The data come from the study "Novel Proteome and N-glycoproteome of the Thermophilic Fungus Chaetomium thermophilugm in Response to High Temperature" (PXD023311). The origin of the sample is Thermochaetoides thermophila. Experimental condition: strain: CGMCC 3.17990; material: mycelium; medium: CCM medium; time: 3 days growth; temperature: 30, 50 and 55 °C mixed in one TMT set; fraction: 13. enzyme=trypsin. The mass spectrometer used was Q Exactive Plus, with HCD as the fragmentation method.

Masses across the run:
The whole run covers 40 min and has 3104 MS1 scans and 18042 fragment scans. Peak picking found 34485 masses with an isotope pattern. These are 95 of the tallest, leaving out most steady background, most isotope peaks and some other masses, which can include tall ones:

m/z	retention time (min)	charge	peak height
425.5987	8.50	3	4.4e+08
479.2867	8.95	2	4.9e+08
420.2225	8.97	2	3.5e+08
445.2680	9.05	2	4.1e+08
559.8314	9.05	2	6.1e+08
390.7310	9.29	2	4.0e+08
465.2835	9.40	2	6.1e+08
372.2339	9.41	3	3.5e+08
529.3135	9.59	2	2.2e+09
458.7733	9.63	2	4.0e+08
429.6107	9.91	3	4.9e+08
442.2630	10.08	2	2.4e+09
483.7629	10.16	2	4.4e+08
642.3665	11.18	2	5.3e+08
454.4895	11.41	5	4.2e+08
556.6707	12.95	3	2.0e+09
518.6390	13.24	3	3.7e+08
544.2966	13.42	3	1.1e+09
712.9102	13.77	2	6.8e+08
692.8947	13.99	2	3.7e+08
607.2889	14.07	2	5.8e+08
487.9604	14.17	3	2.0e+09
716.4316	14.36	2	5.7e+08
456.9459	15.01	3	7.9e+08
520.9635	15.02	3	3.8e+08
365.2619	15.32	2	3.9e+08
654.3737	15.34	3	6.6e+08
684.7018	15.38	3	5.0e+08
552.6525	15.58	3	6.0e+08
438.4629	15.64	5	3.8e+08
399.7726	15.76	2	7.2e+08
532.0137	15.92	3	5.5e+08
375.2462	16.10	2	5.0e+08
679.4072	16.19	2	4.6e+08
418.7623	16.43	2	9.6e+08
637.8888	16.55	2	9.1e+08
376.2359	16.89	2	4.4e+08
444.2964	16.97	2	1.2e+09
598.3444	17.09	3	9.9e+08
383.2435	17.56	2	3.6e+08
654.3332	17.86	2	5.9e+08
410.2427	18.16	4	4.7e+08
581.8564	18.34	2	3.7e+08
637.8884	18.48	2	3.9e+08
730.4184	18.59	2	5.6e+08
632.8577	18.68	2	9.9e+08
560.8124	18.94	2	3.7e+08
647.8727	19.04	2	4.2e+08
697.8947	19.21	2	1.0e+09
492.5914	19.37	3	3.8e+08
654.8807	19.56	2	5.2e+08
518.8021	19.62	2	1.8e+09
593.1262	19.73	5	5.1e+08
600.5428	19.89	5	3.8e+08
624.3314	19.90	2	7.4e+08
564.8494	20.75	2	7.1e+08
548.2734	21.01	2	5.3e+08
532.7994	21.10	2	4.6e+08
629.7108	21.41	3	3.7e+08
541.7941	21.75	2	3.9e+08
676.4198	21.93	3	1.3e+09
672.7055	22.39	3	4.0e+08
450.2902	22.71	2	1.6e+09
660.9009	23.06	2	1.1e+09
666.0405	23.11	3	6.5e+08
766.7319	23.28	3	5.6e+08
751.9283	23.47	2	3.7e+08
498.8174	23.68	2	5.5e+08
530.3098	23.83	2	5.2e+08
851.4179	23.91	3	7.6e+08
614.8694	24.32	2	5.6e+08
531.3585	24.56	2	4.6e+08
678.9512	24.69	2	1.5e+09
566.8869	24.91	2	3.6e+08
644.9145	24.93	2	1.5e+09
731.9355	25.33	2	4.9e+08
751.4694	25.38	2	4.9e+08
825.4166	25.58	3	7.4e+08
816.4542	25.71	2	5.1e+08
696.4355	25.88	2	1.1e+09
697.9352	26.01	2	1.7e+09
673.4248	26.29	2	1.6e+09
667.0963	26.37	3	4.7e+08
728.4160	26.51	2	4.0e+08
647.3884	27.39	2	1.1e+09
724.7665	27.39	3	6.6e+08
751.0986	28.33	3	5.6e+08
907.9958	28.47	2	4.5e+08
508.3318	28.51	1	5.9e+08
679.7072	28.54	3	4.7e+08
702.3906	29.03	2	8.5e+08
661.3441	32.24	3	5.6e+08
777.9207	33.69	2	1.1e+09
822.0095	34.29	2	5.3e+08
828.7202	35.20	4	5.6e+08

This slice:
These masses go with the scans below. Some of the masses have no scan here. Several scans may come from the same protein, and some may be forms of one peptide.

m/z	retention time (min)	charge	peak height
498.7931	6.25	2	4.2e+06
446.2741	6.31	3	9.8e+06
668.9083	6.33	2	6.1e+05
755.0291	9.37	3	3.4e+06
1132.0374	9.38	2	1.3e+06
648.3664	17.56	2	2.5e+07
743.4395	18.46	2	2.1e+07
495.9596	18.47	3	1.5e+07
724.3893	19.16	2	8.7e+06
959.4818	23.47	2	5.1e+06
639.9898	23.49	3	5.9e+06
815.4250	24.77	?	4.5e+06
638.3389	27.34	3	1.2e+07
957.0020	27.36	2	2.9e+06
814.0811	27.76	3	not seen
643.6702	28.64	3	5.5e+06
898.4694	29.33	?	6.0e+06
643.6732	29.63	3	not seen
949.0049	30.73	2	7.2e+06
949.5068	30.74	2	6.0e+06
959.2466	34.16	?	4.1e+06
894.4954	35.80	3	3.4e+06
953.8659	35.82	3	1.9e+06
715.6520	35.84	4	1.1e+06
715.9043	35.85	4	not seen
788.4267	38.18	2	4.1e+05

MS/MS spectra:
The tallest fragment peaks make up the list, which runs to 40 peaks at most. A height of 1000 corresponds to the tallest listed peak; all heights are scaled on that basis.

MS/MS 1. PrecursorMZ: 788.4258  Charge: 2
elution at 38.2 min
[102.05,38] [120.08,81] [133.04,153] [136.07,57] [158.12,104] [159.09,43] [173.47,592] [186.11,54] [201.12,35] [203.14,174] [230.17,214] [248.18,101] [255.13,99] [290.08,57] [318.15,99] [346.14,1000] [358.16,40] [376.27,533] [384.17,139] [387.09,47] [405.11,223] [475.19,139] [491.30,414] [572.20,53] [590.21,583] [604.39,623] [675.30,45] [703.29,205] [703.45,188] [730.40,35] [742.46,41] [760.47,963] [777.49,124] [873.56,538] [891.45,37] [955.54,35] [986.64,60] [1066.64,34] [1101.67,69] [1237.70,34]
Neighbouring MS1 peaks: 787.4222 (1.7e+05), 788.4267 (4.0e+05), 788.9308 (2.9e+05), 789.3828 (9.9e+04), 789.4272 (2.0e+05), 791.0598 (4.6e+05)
Assignments: none
Peptide matches: unknown

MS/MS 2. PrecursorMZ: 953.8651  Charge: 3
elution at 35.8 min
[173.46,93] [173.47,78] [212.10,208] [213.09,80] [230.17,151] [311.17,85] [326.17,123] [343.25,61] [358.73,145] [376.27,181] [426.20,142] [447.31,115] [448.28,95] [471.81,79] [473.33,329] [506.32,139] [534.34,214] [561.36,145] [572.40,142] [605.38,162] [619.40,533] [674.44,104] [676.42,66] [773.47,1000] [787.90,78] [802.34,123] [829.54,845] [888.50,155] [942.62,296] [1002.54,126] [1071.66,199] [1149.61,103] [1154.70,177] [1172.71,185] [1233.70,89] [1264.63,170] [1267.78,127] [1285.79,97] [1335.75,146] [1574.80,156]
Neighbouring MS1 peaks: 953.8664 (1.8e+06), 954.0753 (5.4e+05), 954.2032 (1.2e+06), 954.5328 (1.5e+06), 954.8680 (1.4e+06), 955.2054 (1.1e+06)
Assignments: y1 at 376.27 | y2 at 447.31 | y3 at 534.34 | y4 at 605.38 | y5 at 676.42 | y6 at 773.47 | y7 at 888.50 | y8 at 1002.54 | y9 at 1149.61 | y10 at 1264.63 | y13 at 1574.80 | y13++ at 787.90 | b1 at 343.25 | b2 at 506.32 | b3 at 619.40 | b5 at 829.54 | b6 at 942.62 | b7 at 1071.66 | b8 at 1172.71 | b9 at 1285.79 | b8-H2O at 1154.70 | b9-H2O at 1267.78 | internal PN at 212.10 | internal DP at 213.09 | internal PNV at 311.17 | internal PNVD at 426.20 | tag ion at 230.17
Peptide matches:
1) (+229.16)-LYLPLIETLPNVDFNDPAASAK(+229.16) [confident]

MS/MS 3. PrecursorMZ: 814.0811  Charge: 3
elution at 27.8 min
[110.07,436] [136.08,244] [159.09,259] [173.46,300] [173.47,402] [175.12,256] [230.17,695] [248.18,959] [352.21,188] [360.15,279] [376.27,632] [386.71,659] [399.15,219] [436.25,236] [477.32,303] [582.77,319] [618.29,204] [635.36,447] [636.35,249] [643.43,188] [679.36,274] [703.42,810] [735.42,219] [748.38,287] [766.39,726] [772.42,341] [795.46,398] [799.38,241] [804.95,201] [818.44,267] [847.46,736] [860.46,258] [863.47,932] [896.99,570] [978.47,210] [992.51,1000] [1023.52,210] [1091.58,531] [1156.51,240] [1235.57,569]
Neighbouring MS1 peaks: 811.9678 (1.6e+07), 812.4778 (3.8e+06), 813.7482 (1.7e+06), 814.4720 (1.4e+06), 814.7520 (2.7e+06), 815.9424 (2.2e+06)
Assignments: y1 at 175.12 | y5 at 636.35 | y6 at 735.42 | y8 at 863.47 | y9 at 992.51 | y10 at 1091.58 | b4 at 679.36 | b5 at 766.39 | b7 at 978.47 | b10 at 1235.57 | b5-H2O at 748.38 | internal PDEG at 399.15 | immonium Y at 136.08 | tag ion at 230.17
Peptide matches:
1) (+229.16)-YQASSPDEGALVEGAVQLGYR as its M+1 isotope [confident]

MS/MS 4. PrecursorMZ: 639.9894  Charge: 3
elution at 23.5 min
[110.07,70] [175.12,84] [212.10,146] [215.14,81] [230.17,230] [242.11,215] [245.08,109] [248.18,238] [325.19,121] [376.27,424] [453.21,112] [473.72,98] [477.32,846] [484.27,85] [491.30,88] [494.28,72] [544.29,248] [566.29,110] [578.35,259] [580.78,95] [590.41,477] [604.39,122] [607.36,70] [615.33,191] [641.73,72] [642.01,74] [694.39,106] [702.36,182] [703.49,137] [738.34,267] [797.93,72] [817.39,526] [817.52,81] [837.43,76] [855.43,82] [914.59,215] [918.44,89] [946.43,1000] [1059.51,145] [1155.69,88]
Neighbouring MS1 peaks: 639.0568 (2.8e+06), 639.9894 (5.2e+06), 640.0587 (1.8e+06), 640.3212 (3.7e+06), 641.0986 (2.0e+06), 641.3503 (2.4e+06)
Assignments: y1 at 175.12 | y6 at 738.34 | b2 at 494.28 | b3 at 607.36 | b4 at 694.39 | tag ion at 230.17
Peptide matches:
1) (+229.16)-TYISC(+57.02)INVPYESSR [fairly confident]

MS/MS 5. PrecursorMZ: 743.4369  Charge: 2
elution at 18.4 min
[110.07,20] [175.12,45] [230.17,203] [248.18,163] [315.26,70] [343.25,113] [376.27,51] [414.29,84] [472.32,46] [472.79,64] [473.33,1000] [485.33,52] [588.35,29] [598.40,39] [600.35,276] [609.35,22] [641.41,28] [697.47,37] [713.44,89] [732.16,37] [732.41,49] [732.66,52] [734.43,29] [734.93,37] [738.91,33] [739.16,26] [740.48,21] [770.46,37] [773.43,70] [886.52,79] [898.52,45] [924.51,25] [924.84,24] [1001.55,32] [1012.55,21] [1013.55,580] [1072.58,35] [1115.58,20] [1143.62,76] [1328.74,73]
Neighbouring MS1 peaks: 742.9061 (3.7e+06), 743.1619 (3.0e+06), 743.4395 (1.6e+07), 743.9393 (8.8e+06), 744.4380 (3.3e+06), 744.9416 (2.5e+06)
Assignments: y1 at 376.27 | y2 at 473.33 | y3 at 588.35 | y5 at 773.43 | y6 at 886.52 | y7 at 1001.55 | y8 at 1072.58 | y9 at 1143.62 | b1 at 343.25 | b2 at 414.29 | b3 at 485.33 | b4 at 600.35 | b5 at 713.44 | b6 at 770.46 | b7 at 898.52 | b8 at 1013.55 | a1 at 315.26 | parent-H2O++ at 734.43 | parent-NH3++ at 734.93 | tag ion at 230.17
Peptide matches:
1) (+229.16)-IAADIGQDPK(+229.16) [confident]

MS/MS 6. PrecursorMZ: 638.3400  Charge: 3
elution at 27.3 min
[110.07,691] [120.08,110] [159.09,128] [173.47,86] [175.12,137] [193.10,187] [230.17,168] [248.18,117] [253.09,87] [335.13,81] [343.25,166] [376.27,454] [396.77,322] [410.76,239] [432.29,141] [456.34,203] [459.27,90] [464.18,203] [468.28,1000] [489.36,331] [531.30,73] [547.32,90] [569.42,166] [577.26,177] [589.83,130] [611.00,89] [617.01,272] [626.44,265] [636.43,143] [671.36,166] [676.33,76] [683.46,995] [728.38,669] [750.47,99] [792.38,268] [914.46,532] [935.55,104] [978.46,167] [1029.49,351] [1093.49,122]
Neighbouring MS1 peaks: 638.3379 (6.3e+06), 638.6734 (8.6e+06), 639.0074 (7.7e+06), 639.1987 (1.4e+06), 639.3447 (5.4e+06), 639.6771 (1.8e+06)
Assignments: y1 at 175.12 | y4 at 531.30 | y7 at 792.38 | y8 at 978.46 | y9 at 1093.49 | b1 at 343.25 | b2 at 456.34 | b3 at 569.42 | b4 at 626.44 | b5 at 683.46 | b6++ at 410.76 | b7 at 935.55 | b7++ at 468.28 | b9++ at 589.83 | y6-CH4SO at 671.36 | y7-CH4SO at 728.38 | y8-CH4SO at 914.46 | y9-CH4SO at 1029.49 | b7-H2O++ at 459.27 | parent-CH4SO+++ at 617.01 | internal HD at 253.09 | immonium H at 110.07 | immonium W at 159.09 | tag ion at 230.17
Peptide matches:
1) (+229.16)-IILGGHDWGGM(+15.99)VAWR [confident]

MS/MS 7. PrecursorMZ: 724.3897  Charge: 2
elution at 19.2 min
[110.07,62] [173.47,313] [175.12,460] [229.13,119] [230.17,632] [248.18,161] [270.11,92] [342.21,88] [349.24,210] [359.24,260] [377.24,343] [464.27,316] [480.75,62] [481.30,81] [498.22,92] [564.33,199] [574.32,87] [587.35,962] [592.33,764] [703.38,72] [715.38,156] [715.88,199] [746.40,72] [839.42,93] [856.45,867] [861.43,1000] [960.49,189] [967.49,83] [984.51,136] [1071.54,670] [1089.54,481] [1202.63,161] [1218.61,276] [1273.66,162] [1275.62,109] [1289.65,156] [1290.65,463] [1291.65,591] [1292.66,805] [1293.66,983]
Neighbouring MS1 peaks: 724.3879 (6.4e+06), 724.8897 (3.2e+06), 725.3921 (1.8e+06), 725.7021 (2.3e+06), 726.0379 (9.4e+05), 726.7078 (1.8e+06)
Assignments: y1 at 175.12 | y3 at 359.24 | y5 at 587.35 | y8 at 856.45 | y9 at 984.51 | y10 at 1071.54 | b1 at 377.24 | b2 at 464.27 | b3 at 592.33 | b5 at 746.40 | b6 at 861.43 | b7 at 960.49 | b8 at 1089.54 | b9 at 1202.63 | b10 at 1273.66 | y2-NH3 at 229.13 | y3-NH3 at 342.21 | y8-NH3 at 839.42 | y9-NH3 at 967.49 | b3-H2O at 574.32 | a1 at 349.24 | a3 at 564.33 | parent-H2O++ at 715.38 | parent-NH3++ at 715.88 | internal PGD at 270.11 | internal PGDVE at 498.22 | tag ion at 230.17
Peptide matches:
1) (+229.16)-FSQPGDVELAR [confident]

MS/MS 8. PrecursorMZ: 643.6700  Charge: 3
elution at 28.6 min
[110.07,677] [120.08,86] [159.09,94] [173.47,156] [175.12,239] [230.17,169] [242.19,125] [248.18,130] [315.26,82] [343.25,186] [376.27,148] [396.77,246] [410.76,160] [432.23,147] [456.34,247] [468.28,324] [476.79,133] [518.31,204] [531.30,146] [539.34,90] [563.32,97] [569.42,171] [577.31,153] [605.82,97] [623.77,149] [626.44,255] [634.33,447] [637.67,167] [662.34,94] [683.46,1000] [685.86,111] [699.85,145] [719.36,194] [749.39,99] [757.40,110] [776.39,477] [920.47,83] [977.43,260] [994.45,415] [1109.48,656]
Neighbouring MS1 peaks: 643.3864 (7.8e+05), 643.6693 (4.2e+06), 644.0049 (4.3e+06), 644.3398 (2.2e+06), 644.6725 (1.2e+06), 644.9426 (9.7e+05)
Relative to scan 6, this peptide measures about 15.99 Da heavier. Recurring here: that scan's b2, b3, b4, b5, b6++, b7++, y1 and y4. Shifted by that mass: scan 6's y8 to 994.45, y9 to 1109.48.
Assignments: y1 at 175.12 | y3 at 432.23 | y4 at 531.30 | y5 at 662.34 | y6 at 719.36 | y7 at 776.39 | y8 at 994.45 | y9 at 1109.48 | y10++ at 623.77 | b1 at 343.25 | b2 at 456.34 | b3 at 569.42 | b4 at 626.44 | b5 at 683.46 | b6++ at 410.76 | b7++ at 468.28 | b8++ at 577.31 | b9++ at 605.82 | b10++ at 634.33 | b11++ at 699.85 | b12++ at 749.39 | y8-NH3 at 977.43 | a1 at 315.26 | parent-H2O+++ at 637.67 | immonium H at 110.07 | immonium W at 159.09 | tag ion at 230.17
Peptide matches:
1) (+229.16)-IILGGHDW(+31.99)GGMVAWR [fairly confident]

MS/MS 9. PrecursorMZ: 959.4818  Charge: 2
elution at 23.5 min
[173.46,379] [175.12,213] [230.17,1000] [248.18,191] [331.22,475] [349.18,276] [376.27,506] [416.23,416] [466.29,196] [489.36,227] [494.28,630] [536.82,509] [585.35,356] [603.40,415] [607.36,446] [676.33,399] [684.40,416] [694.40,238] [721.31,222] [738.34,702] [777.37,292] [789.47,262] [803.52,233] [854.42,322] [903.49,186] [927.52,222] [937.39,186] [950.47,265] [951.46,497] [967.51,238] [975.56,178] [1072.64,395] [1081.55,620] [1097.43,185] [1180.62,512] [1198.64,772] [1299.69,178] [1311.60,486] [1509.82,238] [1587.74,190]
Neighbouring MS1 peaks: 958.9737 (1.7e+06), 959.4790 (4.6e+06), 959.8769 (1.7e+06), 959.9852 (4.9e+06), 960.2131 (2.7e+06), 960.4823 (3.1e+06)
The same neutral mass as scan 4, in a different charge state and at about the same time. Shared peaks include scan 4's b2, b3, b4, y1 and y6.
Assignments: y1 at 175.12 | y3 at 349.18 | y6 at 738.34 | y11 at 1311.60 | y13 at 1587.74 | b1 at 331.22 | b2 at 494.28 | b3 at 607.36 | b4 at 694.40 | b5 at 854.42 | b6 at 967.51 | b7 at 1081.55 | b8 at 1180.62 | y6-NH3 at 721.31 | a2 at 466.29 | parent-H2O++ at 950.47 | tag ion at 230.17
Peptide matches:
1) (+229.16)-TYISC(+57.02)INVPYESSR [confident]

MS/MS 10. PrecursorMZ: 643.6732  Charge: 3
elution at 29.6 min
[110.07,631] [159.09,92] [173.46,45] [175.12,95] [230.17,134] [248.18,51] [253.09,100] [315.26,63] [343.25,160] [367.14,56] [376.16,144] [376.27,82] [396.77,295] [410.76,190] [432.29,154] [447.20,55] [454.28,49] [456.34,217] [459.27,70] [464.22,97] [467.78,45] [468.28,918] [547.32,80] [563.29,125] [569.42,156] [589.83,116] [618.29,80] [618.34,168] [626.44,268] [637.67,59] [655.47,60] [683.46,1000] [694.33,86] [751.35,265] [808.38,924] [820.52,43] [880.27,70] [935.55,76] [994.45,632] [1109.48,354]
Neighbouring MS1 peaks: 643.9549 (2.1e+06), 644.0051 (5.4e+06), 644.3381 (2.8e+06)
The same precursor as scan 8. A modification may sit on another residue here, which would move the fragments between the two sites. The peaks in common include that scan's b3, b4, b5, b6++, b7++, y1, y8 and y9.
Assignments: y1 at 175.12 | y3 at 464.22 | y4 at 563.29 | y5 at 694.33 | y6 at 751.35 | y7 at 808.38 | y8 at 994.45 | y9 at 1109.48 | b1 at 343.25 | b2 at 456.34 | b3 at 569.42 | b4 at 626.44 | b5 at 683.46 | b6 at 820.52 | b6++ at 410.76 | b7 at 935.55 | b7++ at 468.28 | b9++ at 589.83 | b10++ at 618.34 | y2-NH3 at 376.16 | y3-NH3 at 447.20 | b7-H2O++ at 459.27 | a1 at 315.26 | a5 at 655.47 | parent-H2O+++ at 637.67 | internal HD at 253.09 | internal GGHD at 367.14 | immonium H at 110.07 | immonium W at 159.09 | tag ion at 230.17
Peptide matches:
1) (+229.16)-IILGGHDWGGMVAW(+31.99)R [fairly confident]

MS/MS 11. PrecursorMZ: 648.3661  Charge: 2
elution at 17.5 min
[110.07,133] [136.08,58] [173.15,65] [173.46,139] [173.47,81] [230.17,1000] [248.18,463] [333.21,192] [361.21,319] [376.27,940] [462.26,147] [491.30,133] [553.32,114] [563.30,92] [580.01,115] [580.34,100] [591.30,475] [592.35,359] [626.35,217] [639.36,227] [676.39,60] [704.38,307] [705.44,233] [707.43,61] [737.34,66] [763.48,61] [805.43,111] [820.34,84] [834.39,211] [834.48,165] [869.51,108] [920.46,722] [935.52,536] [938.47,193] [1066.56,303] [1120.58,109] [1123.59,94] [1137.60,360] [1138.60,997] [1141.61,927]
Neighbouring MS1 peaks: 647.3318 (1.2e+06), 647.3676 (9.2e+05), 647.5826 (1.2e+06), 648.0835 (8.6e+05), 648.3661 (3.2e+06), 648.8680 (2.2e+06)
Assignments: y1 at 376.27 | y2 at 491.30 | y3 at 592.35 | y4 at 705.44 | y5 at 834.48 | y6 at 935.52 | b1 at 361.21 | b2 at 462.26 | b3 at 591.30 | b4 at 704.38 | b5 at 805.43 | b6 at 920.46 | a1 at 333.21 | a3 at 563.30 | a4 at 676.39 | parent-H2O++ at 639.36 | tag ion at 230.17
Peptide matches:
1) (+229.16)-MTEITDK(+229.16) [confident]

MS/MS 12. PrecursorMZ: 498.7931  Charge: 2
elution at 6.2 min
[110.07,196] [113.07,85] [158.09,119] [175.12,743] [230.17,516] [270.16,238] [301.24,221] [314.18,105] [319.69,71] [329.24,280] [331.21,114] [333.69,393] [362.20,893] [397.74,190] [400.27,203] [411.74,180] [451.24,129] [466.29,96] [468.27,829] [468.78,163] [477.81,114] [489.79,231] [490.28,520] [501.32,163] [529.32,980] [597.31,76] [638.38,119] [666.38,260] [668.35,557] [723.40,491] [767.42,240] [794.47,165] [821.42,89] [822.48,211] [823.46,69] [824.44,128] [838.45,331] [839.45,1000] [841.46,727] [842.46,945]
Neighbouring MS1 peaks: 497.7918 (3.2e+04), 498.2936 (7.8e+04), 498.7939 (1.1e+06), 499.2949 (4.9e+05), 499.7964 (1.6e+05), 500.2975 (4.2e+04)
Assignments: y1 at 175.12 | y3 at 331.21 | y4 at 468.27 | y5 at 597.31 | y6 at 668.35 | b1 at 329.24 | b2 at 400.27 | b3 at 529.32 | b4 at 666.38 | b4++ at 333.69 | b5 at 723.40 | b5++ at 362.20 | b6++ at 411.74 | y1-NH3 at 158.09 | y3-NH3 at 314.18 | y4-NH3 at 451.24 | a1 at 301.24 | a3 at 501.32 | a4 at 638.38 | parent-H2O++ at 489.79 | parent-NH3++ at 490.28 | immonium H at 110.07 | tag ion at 230.17
Peptide matches:
1) (+229.16)-VAEHGVR [confident]

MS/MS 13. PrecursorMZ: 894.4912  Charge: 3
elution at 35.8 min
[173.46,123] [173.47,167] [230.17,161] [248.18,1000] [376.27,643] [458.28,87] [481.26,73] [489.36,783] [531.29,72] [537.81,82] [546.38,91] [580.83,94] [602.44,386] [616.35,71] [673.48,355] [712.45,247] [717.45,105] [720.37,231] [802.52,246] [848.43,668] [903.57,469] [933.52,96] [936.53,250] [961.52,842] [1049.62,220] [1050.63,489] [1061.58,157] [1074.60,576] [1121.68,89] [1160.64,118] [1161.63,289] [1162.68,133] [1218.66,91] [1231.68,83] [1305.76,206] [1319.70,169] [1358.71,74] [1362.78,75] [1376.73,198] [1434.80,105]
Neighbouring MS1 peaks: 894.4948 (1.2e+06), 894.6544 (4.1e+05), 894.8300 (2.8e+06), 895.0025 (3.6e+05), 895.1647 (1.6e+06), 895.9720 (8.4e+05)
Assignments: y1 at 376.27 | y2 at 489.36 | y3 at 602.44 | y4 at 673.48 | y5 at 802.52 | y6 at 903.57 | y7 at 1050.63 | y8 at 1121.68 | y10 at 1305.76 | y11 at 1362.78 | b2 at 458.28 | b4 at 720.37 | b5 at 848.43 | b6 at 961.52 | b7 at 1074.60 | b8 at 1161.63 | b9 at 1218.66 | b10 at 1319.70 | b11 at 1376.73 | b11-H2O at 1358.71 | a6 at 933.52 | tag ion at 230.17
Peptide matches:
1) (+229.16)-LDFDQIISGTGPSAFTEAILK(+229.16) [fairly confident]

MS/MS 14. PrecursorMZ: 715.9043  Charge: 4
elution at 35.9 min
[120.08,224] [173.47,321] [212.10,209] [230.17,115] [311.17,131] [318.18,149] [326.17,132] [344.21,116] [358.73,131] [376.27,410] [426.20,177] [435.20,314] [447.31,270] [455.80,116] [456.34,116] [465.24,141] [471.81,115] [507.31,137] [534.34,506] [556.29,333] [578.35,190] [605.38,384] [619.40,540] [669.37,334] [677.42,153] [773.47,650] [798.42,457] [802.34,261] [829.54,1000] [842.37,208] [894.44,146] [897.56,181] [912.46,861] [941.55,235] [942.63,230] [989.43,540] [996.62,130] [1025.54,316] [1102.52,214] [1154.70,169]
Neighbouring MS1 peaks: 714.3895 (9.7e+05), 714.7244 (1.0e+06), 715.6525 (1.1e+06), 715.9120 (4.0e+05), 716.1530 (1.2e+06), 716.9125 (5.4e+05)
Assignments: y1 at 376.27 | y2 at 447.31 | y3 at 534.34 | y4 at 605.38 | y6 at 773.47 | b3 at 619.40 | b5 at 829.54 | b8-H2O at 1154.70 | internal PNV at 311.17 | internal PNVD at 426.20 | immonium F at 120.08 | tag ion at 230.17
Peptide matches:
1) (+229.16)-LYLPLIETLPNVDFNDPAASAK(+229.16) as its M+1 isotope [fairly confident]

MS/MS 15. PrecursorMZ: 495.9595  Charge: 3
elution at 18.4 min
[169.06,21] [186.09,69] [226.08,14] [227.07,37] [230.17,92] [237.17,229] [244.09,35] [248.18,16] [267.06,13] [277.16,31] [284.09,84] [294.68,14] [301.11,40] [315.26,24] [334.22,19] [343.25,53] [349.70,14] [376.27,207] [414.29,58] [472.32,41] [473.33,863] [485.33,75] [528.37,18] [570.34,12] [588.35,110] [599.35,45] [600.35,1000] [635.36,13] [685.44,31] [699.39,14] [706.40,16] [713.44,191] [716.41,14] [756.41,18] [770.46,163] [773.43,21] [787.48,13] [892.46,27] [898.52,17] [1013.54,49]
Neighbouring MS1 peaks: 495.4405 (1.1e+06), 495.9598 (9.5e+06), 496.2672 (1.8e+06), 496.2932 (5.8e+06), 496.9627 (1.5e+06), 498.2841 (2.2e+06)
The same neutral mass as scan 5, at another charge and at about the same time. Recurring here: scan 5's b5, b6, b7, b8, y1, y2, y3 and y5.
Assignments: y1 at 376.27 | y2 at 473.33 | y2++ at 237.17 | y3 at 588.35 | y3++ at 294.68 | y4 at 716.41 | y5 at 773.43 | b1 at 343.25 | b2 at 414.29 | b3 at 485.33 | b4 at 600.35 | b5 at 713.44 | b6 at 770.46 | b7 at 898.52 | b8 at 1013.54 | y3-H2O at 570.34 | y4-NH3 at 699.39 | y4-H2O++ at 349.70 | y5-NH3 at 756.41 | a1 at 315.26 | a5 at 685.44 | internal GQ at 186.09 | internal QD at 244.09 | internal GQD at 301.11 | tag ion at 230.17
Peptide matches:
1) (+229.16)-IAADIGQDPK(+229.16) [confident]

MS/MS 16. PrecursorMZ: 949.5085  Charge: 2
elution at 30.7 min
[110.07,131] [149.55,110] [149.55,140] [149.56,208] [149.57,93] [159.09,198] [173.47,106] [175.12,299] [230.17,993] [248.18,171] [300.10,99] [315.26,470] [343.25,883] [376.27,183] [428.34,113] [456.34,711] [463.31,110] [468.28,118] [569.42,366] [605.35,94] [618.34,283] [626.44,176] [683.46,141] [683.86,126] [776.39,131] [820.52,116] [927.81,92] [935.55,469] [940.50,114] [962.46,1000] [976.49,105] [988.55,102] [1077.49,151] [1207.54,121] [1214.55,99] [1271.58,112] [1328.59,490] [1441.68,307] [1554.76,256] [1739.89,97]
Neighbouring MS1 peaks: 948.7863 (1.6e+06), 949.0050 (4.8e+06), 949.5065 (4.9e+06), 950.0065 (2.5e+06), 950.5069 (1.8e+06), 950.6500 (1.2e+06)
Assignments: y1 at 175.12 | y7 at 776.39 | y8 at 962.46 | y9 at 1077.49 | y10 at 1214.55 | y11 at 1271.58 | y12 at 1328.59 | y13 at 1441.68 | y14 at 1554.76 | b1 at 343.25 | b2 at 456.34 | b3 at 569.42 | b4 at 626.44 | b5 at 683.46 | b6 at 820.52 | b7 at 935.55 | b7++ at 468.28 | b10++ at 618.34 | b11++ at 683.86 | a1 at 315.26 | a2 at 428.34 | parent-NH3++ at 940.50 | immonium H at 110.07 | immonium W at 159.09 | tag ion at 230.17
Peptide matches:
1) (+229.16)-IILGGHDWGGMVAWR as its M+1 isotope [confident]

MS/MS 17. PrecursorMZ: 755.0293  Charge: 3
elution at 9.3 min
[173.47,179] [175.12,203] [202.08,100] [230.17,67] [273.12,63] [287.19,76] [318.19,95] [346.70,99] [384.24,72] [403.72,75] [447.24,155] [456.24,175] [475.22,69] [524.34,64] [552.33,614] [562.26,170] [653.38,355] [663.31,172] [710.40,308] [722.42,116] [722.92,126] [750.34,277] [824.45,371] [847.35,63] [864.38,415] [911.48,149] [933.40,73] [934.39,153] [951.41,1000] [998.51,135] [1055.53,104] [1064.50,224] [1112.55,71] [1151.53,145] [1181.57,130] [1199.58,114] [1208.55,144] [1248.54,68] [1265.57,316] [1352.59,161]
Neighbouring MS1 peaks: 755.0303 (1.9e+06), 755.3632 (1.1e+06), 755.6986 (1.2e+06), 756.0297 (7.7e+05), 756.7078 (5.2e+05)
Assignments: y1 at 175.12 | y4 at 475.22 | y5 at 562.26 | y6 at 663.31 | y7 at 750.34 | y8 at 864.38 | y9 at 951.41 | y10 at 1064.50 | y11 at 1151.53 | y12 at 1208.55 | y13 at 1265.57 | y14 at 1352.59 | b1 at 287.19 | b2 at 384.24 | b4 at 552.33 | b5 at 653.38 | b6 at 710.40 | b7 at 824.45 | b8 at 911.48 | b9 at 998.51 | b10 at 1055.53 | b11 at 1112.55 | b12 at 1199.58 | y2-NH3 at 273.12 | y8-NH3 at 847.35 | y9-H2O at 933.40 | y9-NH3 at 934.39 | y13-NH3 at 1248.54 | b12-H2O at 1181.57 | a4 at 524.34 | internal NS at 202.08 | tag ion at 230.17
Peptide matches:
1) (+229.16)-GPPATGNSSGGSLSNSTSNADR [confident]

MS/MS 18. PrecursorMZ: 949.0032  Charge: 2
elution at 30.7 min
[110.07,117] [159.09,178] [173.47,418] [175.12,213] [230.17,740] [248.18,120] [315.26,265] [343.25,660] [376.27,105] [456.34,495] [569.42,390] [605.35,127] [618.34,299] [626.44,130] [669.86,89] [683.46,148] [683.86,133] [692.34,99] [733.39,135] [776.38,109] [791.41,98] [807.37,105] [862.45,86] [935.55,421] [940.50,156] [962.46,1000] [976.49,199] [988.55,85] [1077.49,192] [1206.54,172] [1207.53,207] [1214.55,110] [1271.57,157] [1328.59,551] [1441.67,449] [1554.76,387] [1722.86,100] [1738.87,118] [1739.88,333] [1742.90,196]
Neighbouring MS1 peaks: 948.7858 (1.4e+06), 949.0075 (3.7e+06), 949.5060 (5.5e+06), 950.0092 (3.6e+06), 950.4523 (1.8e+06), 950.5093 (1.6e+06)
Relative to scan 6, the neutral mass is about 16.01 Da lighter. Recurring here: scan 6's b1, b2, b3, b4, b5, b7 and y1. Shifted by that mass: that scan's y7 to 776.38, y8 to 962.46, y9 to 1077.49.
Assignments: y1 at 175.12 | y7 at 776.38 | y8 at 962.46 | y9 at 1077.49 | y10 at 1214.55 | y11 at 1271.57 | y12 at 1328.59 | y13 at 1441.67 | y14 at 1554.76 | b1 at 343.25 | b2 at 456.34 | b3 at 569.42 | b4 at 626.44 | b5 at 683.46 | b7 at 935.55 | b10++ at 618.34 | b11++ at 683.86 | b12++ at 733.39 | a1 at 315.26 | parent-NH3++ at 940.50 | immonium H at 110.07 | immonium W at 159.09 | tag ion at 230.17
Peptide matches:
1) (+229.16)-IILGGHDWGGMVAWR [confident]

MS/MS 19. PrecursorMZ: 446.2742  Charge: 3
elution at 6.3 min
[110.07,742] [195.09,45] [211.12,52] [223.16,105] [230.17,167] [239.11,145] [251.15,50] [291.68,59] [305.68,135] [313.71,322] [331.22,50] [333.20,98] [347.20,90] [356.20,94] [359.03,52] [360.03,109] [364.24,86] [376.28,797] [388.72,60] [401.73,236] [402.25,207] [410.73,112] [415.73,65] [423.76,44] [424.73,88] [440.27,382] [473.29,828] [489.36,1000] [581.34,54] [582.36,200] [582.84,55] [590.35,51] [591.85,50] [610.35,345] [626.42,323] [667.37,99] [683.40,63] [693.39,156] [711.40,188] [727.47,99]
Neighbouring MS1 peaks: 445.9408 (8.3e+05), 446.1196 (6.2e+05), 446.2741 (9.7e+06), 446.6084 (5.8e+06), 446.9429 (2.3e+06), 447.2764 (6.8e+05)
Assignments: y1 at 376.28 | y2 at 489.36 | y3 at 626.42 | y3++ at 313.71 | y4 at 727.47 | y4++ at 364.24 | b1 at 331.22 | b2 at 402.25 | b3 at 473.29 | b4 at 610.35 | b4++ at 305.68 | b5 at 711.40 | b5++ at 356.20 | b6++ at 424.73 | y5-H2O++ at 423.76 | b5-H2O at 693.39 | b5-H2O++ at 347.20 | b6-H2O++ at 415.73 | a4 at 582.36 | a5 at 683.40 | parent-H2O+++ at 440.27 | internal HT-CO at 211.12 | internal HI-CO at 223.16 | internal HT at 239.11 | internal HI at 251.15 | immonium H at 110.07 | tag ion at 230.17
Peptide matches:
1) (+229.16)-TAAHTHIK(+229.16) [confident]

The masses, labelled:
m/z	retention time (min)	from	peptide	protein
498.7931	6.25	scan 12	(+229.16)-VAEHGVR	RuvB-like helicase (G0RYI5)
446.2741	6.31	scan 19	(+229.16)-TAAHTHIK(+229.16)	RuvB-like helicase (G0RYI5)
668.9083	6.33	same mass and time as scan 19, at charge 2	(+229.16)-TAAHTHIK(+229.16)	RuvB-like helicase (G0RYI5)
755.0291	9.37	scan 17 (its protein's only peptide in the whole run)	(+229.16)-GPPATGNSSGGSLSNSTSNADR	Uncharacterized protein (G0S442) (rests on one peptide)
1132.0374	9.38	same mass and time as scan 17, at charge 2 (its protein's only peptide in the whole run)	(+229.16)-GPPATGNSSGGSLSNSTSNADR	Uncharacterized protein (G0S442) (rests on one peptide)
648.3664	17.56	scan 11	(+229.16)-MTEITDK(+229.16)	RuvB-like helicase (G0RYI5)
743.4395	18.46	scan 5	(+229.16)-IAADIGQDPK(+229.16)	ubiquitinyl hydrolase 1 (G0SF90)
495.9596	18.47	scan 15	(+229.16)-IAADIGQDPK(+229.16)	ubiquitinyl hydrolase 1 (G0SF90)
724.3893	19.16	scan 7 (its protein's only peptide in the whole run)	(+229.16)-FSQPGDVELAR	Hexaprenyl pyrophosphate synthetase-like protein (G0S2C3) (rests on one peptide)
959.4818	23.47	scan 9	(+229.16)-TYISC(+57.02)INVPYESSR	ubiquitinyl hydrolase 1 (G0SF90)
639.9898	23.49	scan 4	(+229.16)-TYISC(+57.02)INVPYESSR	ubiquitinyl hydrolase 1 (G0SF90)
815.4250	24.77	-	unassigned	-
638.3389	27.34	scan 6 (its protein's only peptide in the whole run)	(+229.16)-IILGGHDWGGM(+15.99)VAWR	AB hydrolase-1 domain-containing protein (G0S5L4) (rests on one peptide)
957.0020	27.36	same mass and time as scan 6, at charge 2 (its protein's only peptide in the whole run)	(+229.16)-IILGGHDWGGM(+15.99)VAWR	AB hydrolase-1 domain-containing protein (G0S5L4) (rests on one peptide)
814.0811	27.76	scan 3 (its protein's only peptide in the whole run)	(+229.16)-YQASSPDEGALVEGAVQLGYR as its M+1 isotope	Phospholipid-transporting ATPase (G0S5L6) (rests on one peptide)
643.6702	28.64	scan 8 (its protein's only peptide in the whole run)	(+229.16)-IILGGHDW(+31.99)GGMVAWR	AB hydrolase-1 domain-containing protein (G0S5L4) (rests on one peptide)
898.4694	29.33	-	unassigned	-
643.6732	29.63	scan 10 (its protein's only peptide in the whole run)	(+229.16)-IILGGHDWGGMVAW(+31.99)R	AB hydrolase-1 domain-containing protein (G0S5L4) (rests on one peptide)
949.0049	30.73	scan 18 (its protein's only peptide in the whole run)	(+229.16)-IILGGHDWGGMVAWR	AB hydrolase-1 domain-containing protein (G0S5L4) (rests on one peptide)
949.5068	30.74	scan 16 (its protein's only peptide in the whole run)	(+229.16)-IILGGHDWGGMVAWR as its M+1 isotope	AB hydrolase-1 domain-containing protein (G0S5L4) (rests on one peptide)
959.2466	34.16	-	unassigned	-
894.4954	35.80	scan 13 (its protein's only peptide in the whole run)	(+229.16)-LDFDQIISGTGPSAFTEAILK(+229.16)	Glycosyltransferase family 32 protein (G0S7C8) (rests on one peptide)
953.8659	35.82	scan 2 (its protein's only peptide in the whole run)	(+229.16)-LYLPLIETLPNVDFNDPAASAK(+229.16)	Phosphatidate cytidylyltransferase, mitochondrial (G0S7K5) (rests on one peptide)
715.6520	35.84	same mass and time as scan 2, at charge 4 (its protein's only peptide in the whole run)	(+229.16)-LYLPLIETLPNVDFNDPAASAK(+229.16)	Phosphatidate cytidylyltransferase, mitochondrial (G0S7K5) (rests on one peptide)
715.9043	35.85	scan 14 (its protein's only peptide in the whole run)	(+229.16)-LYLPLIETLPNVDFNDPAASAK(+229.16) as its M+1 isotope	Phosphatidate cytidylyltransferase, mitochondrial (G0S7K5) (rests on one peptide)
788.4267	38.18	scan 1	unassigned	-

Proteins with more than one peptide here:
- Scans 4, 5, 9 and 15: 2 peptides of ubiquitinyl hydrolase 1 (CTHT_0061210, G0SF90, Chaetomium thermophilum). These scans cover residues 370-383 and 669-678 of its 1195 residues.
- Scans 11, 12 and 19: 3 peptides of RuvB-like helicase (CTHT_0006820, G0RYI5, Chaetomium thermophilum). These scans cover residues 16-23, 269-275 and 395-401 of its 462 residues.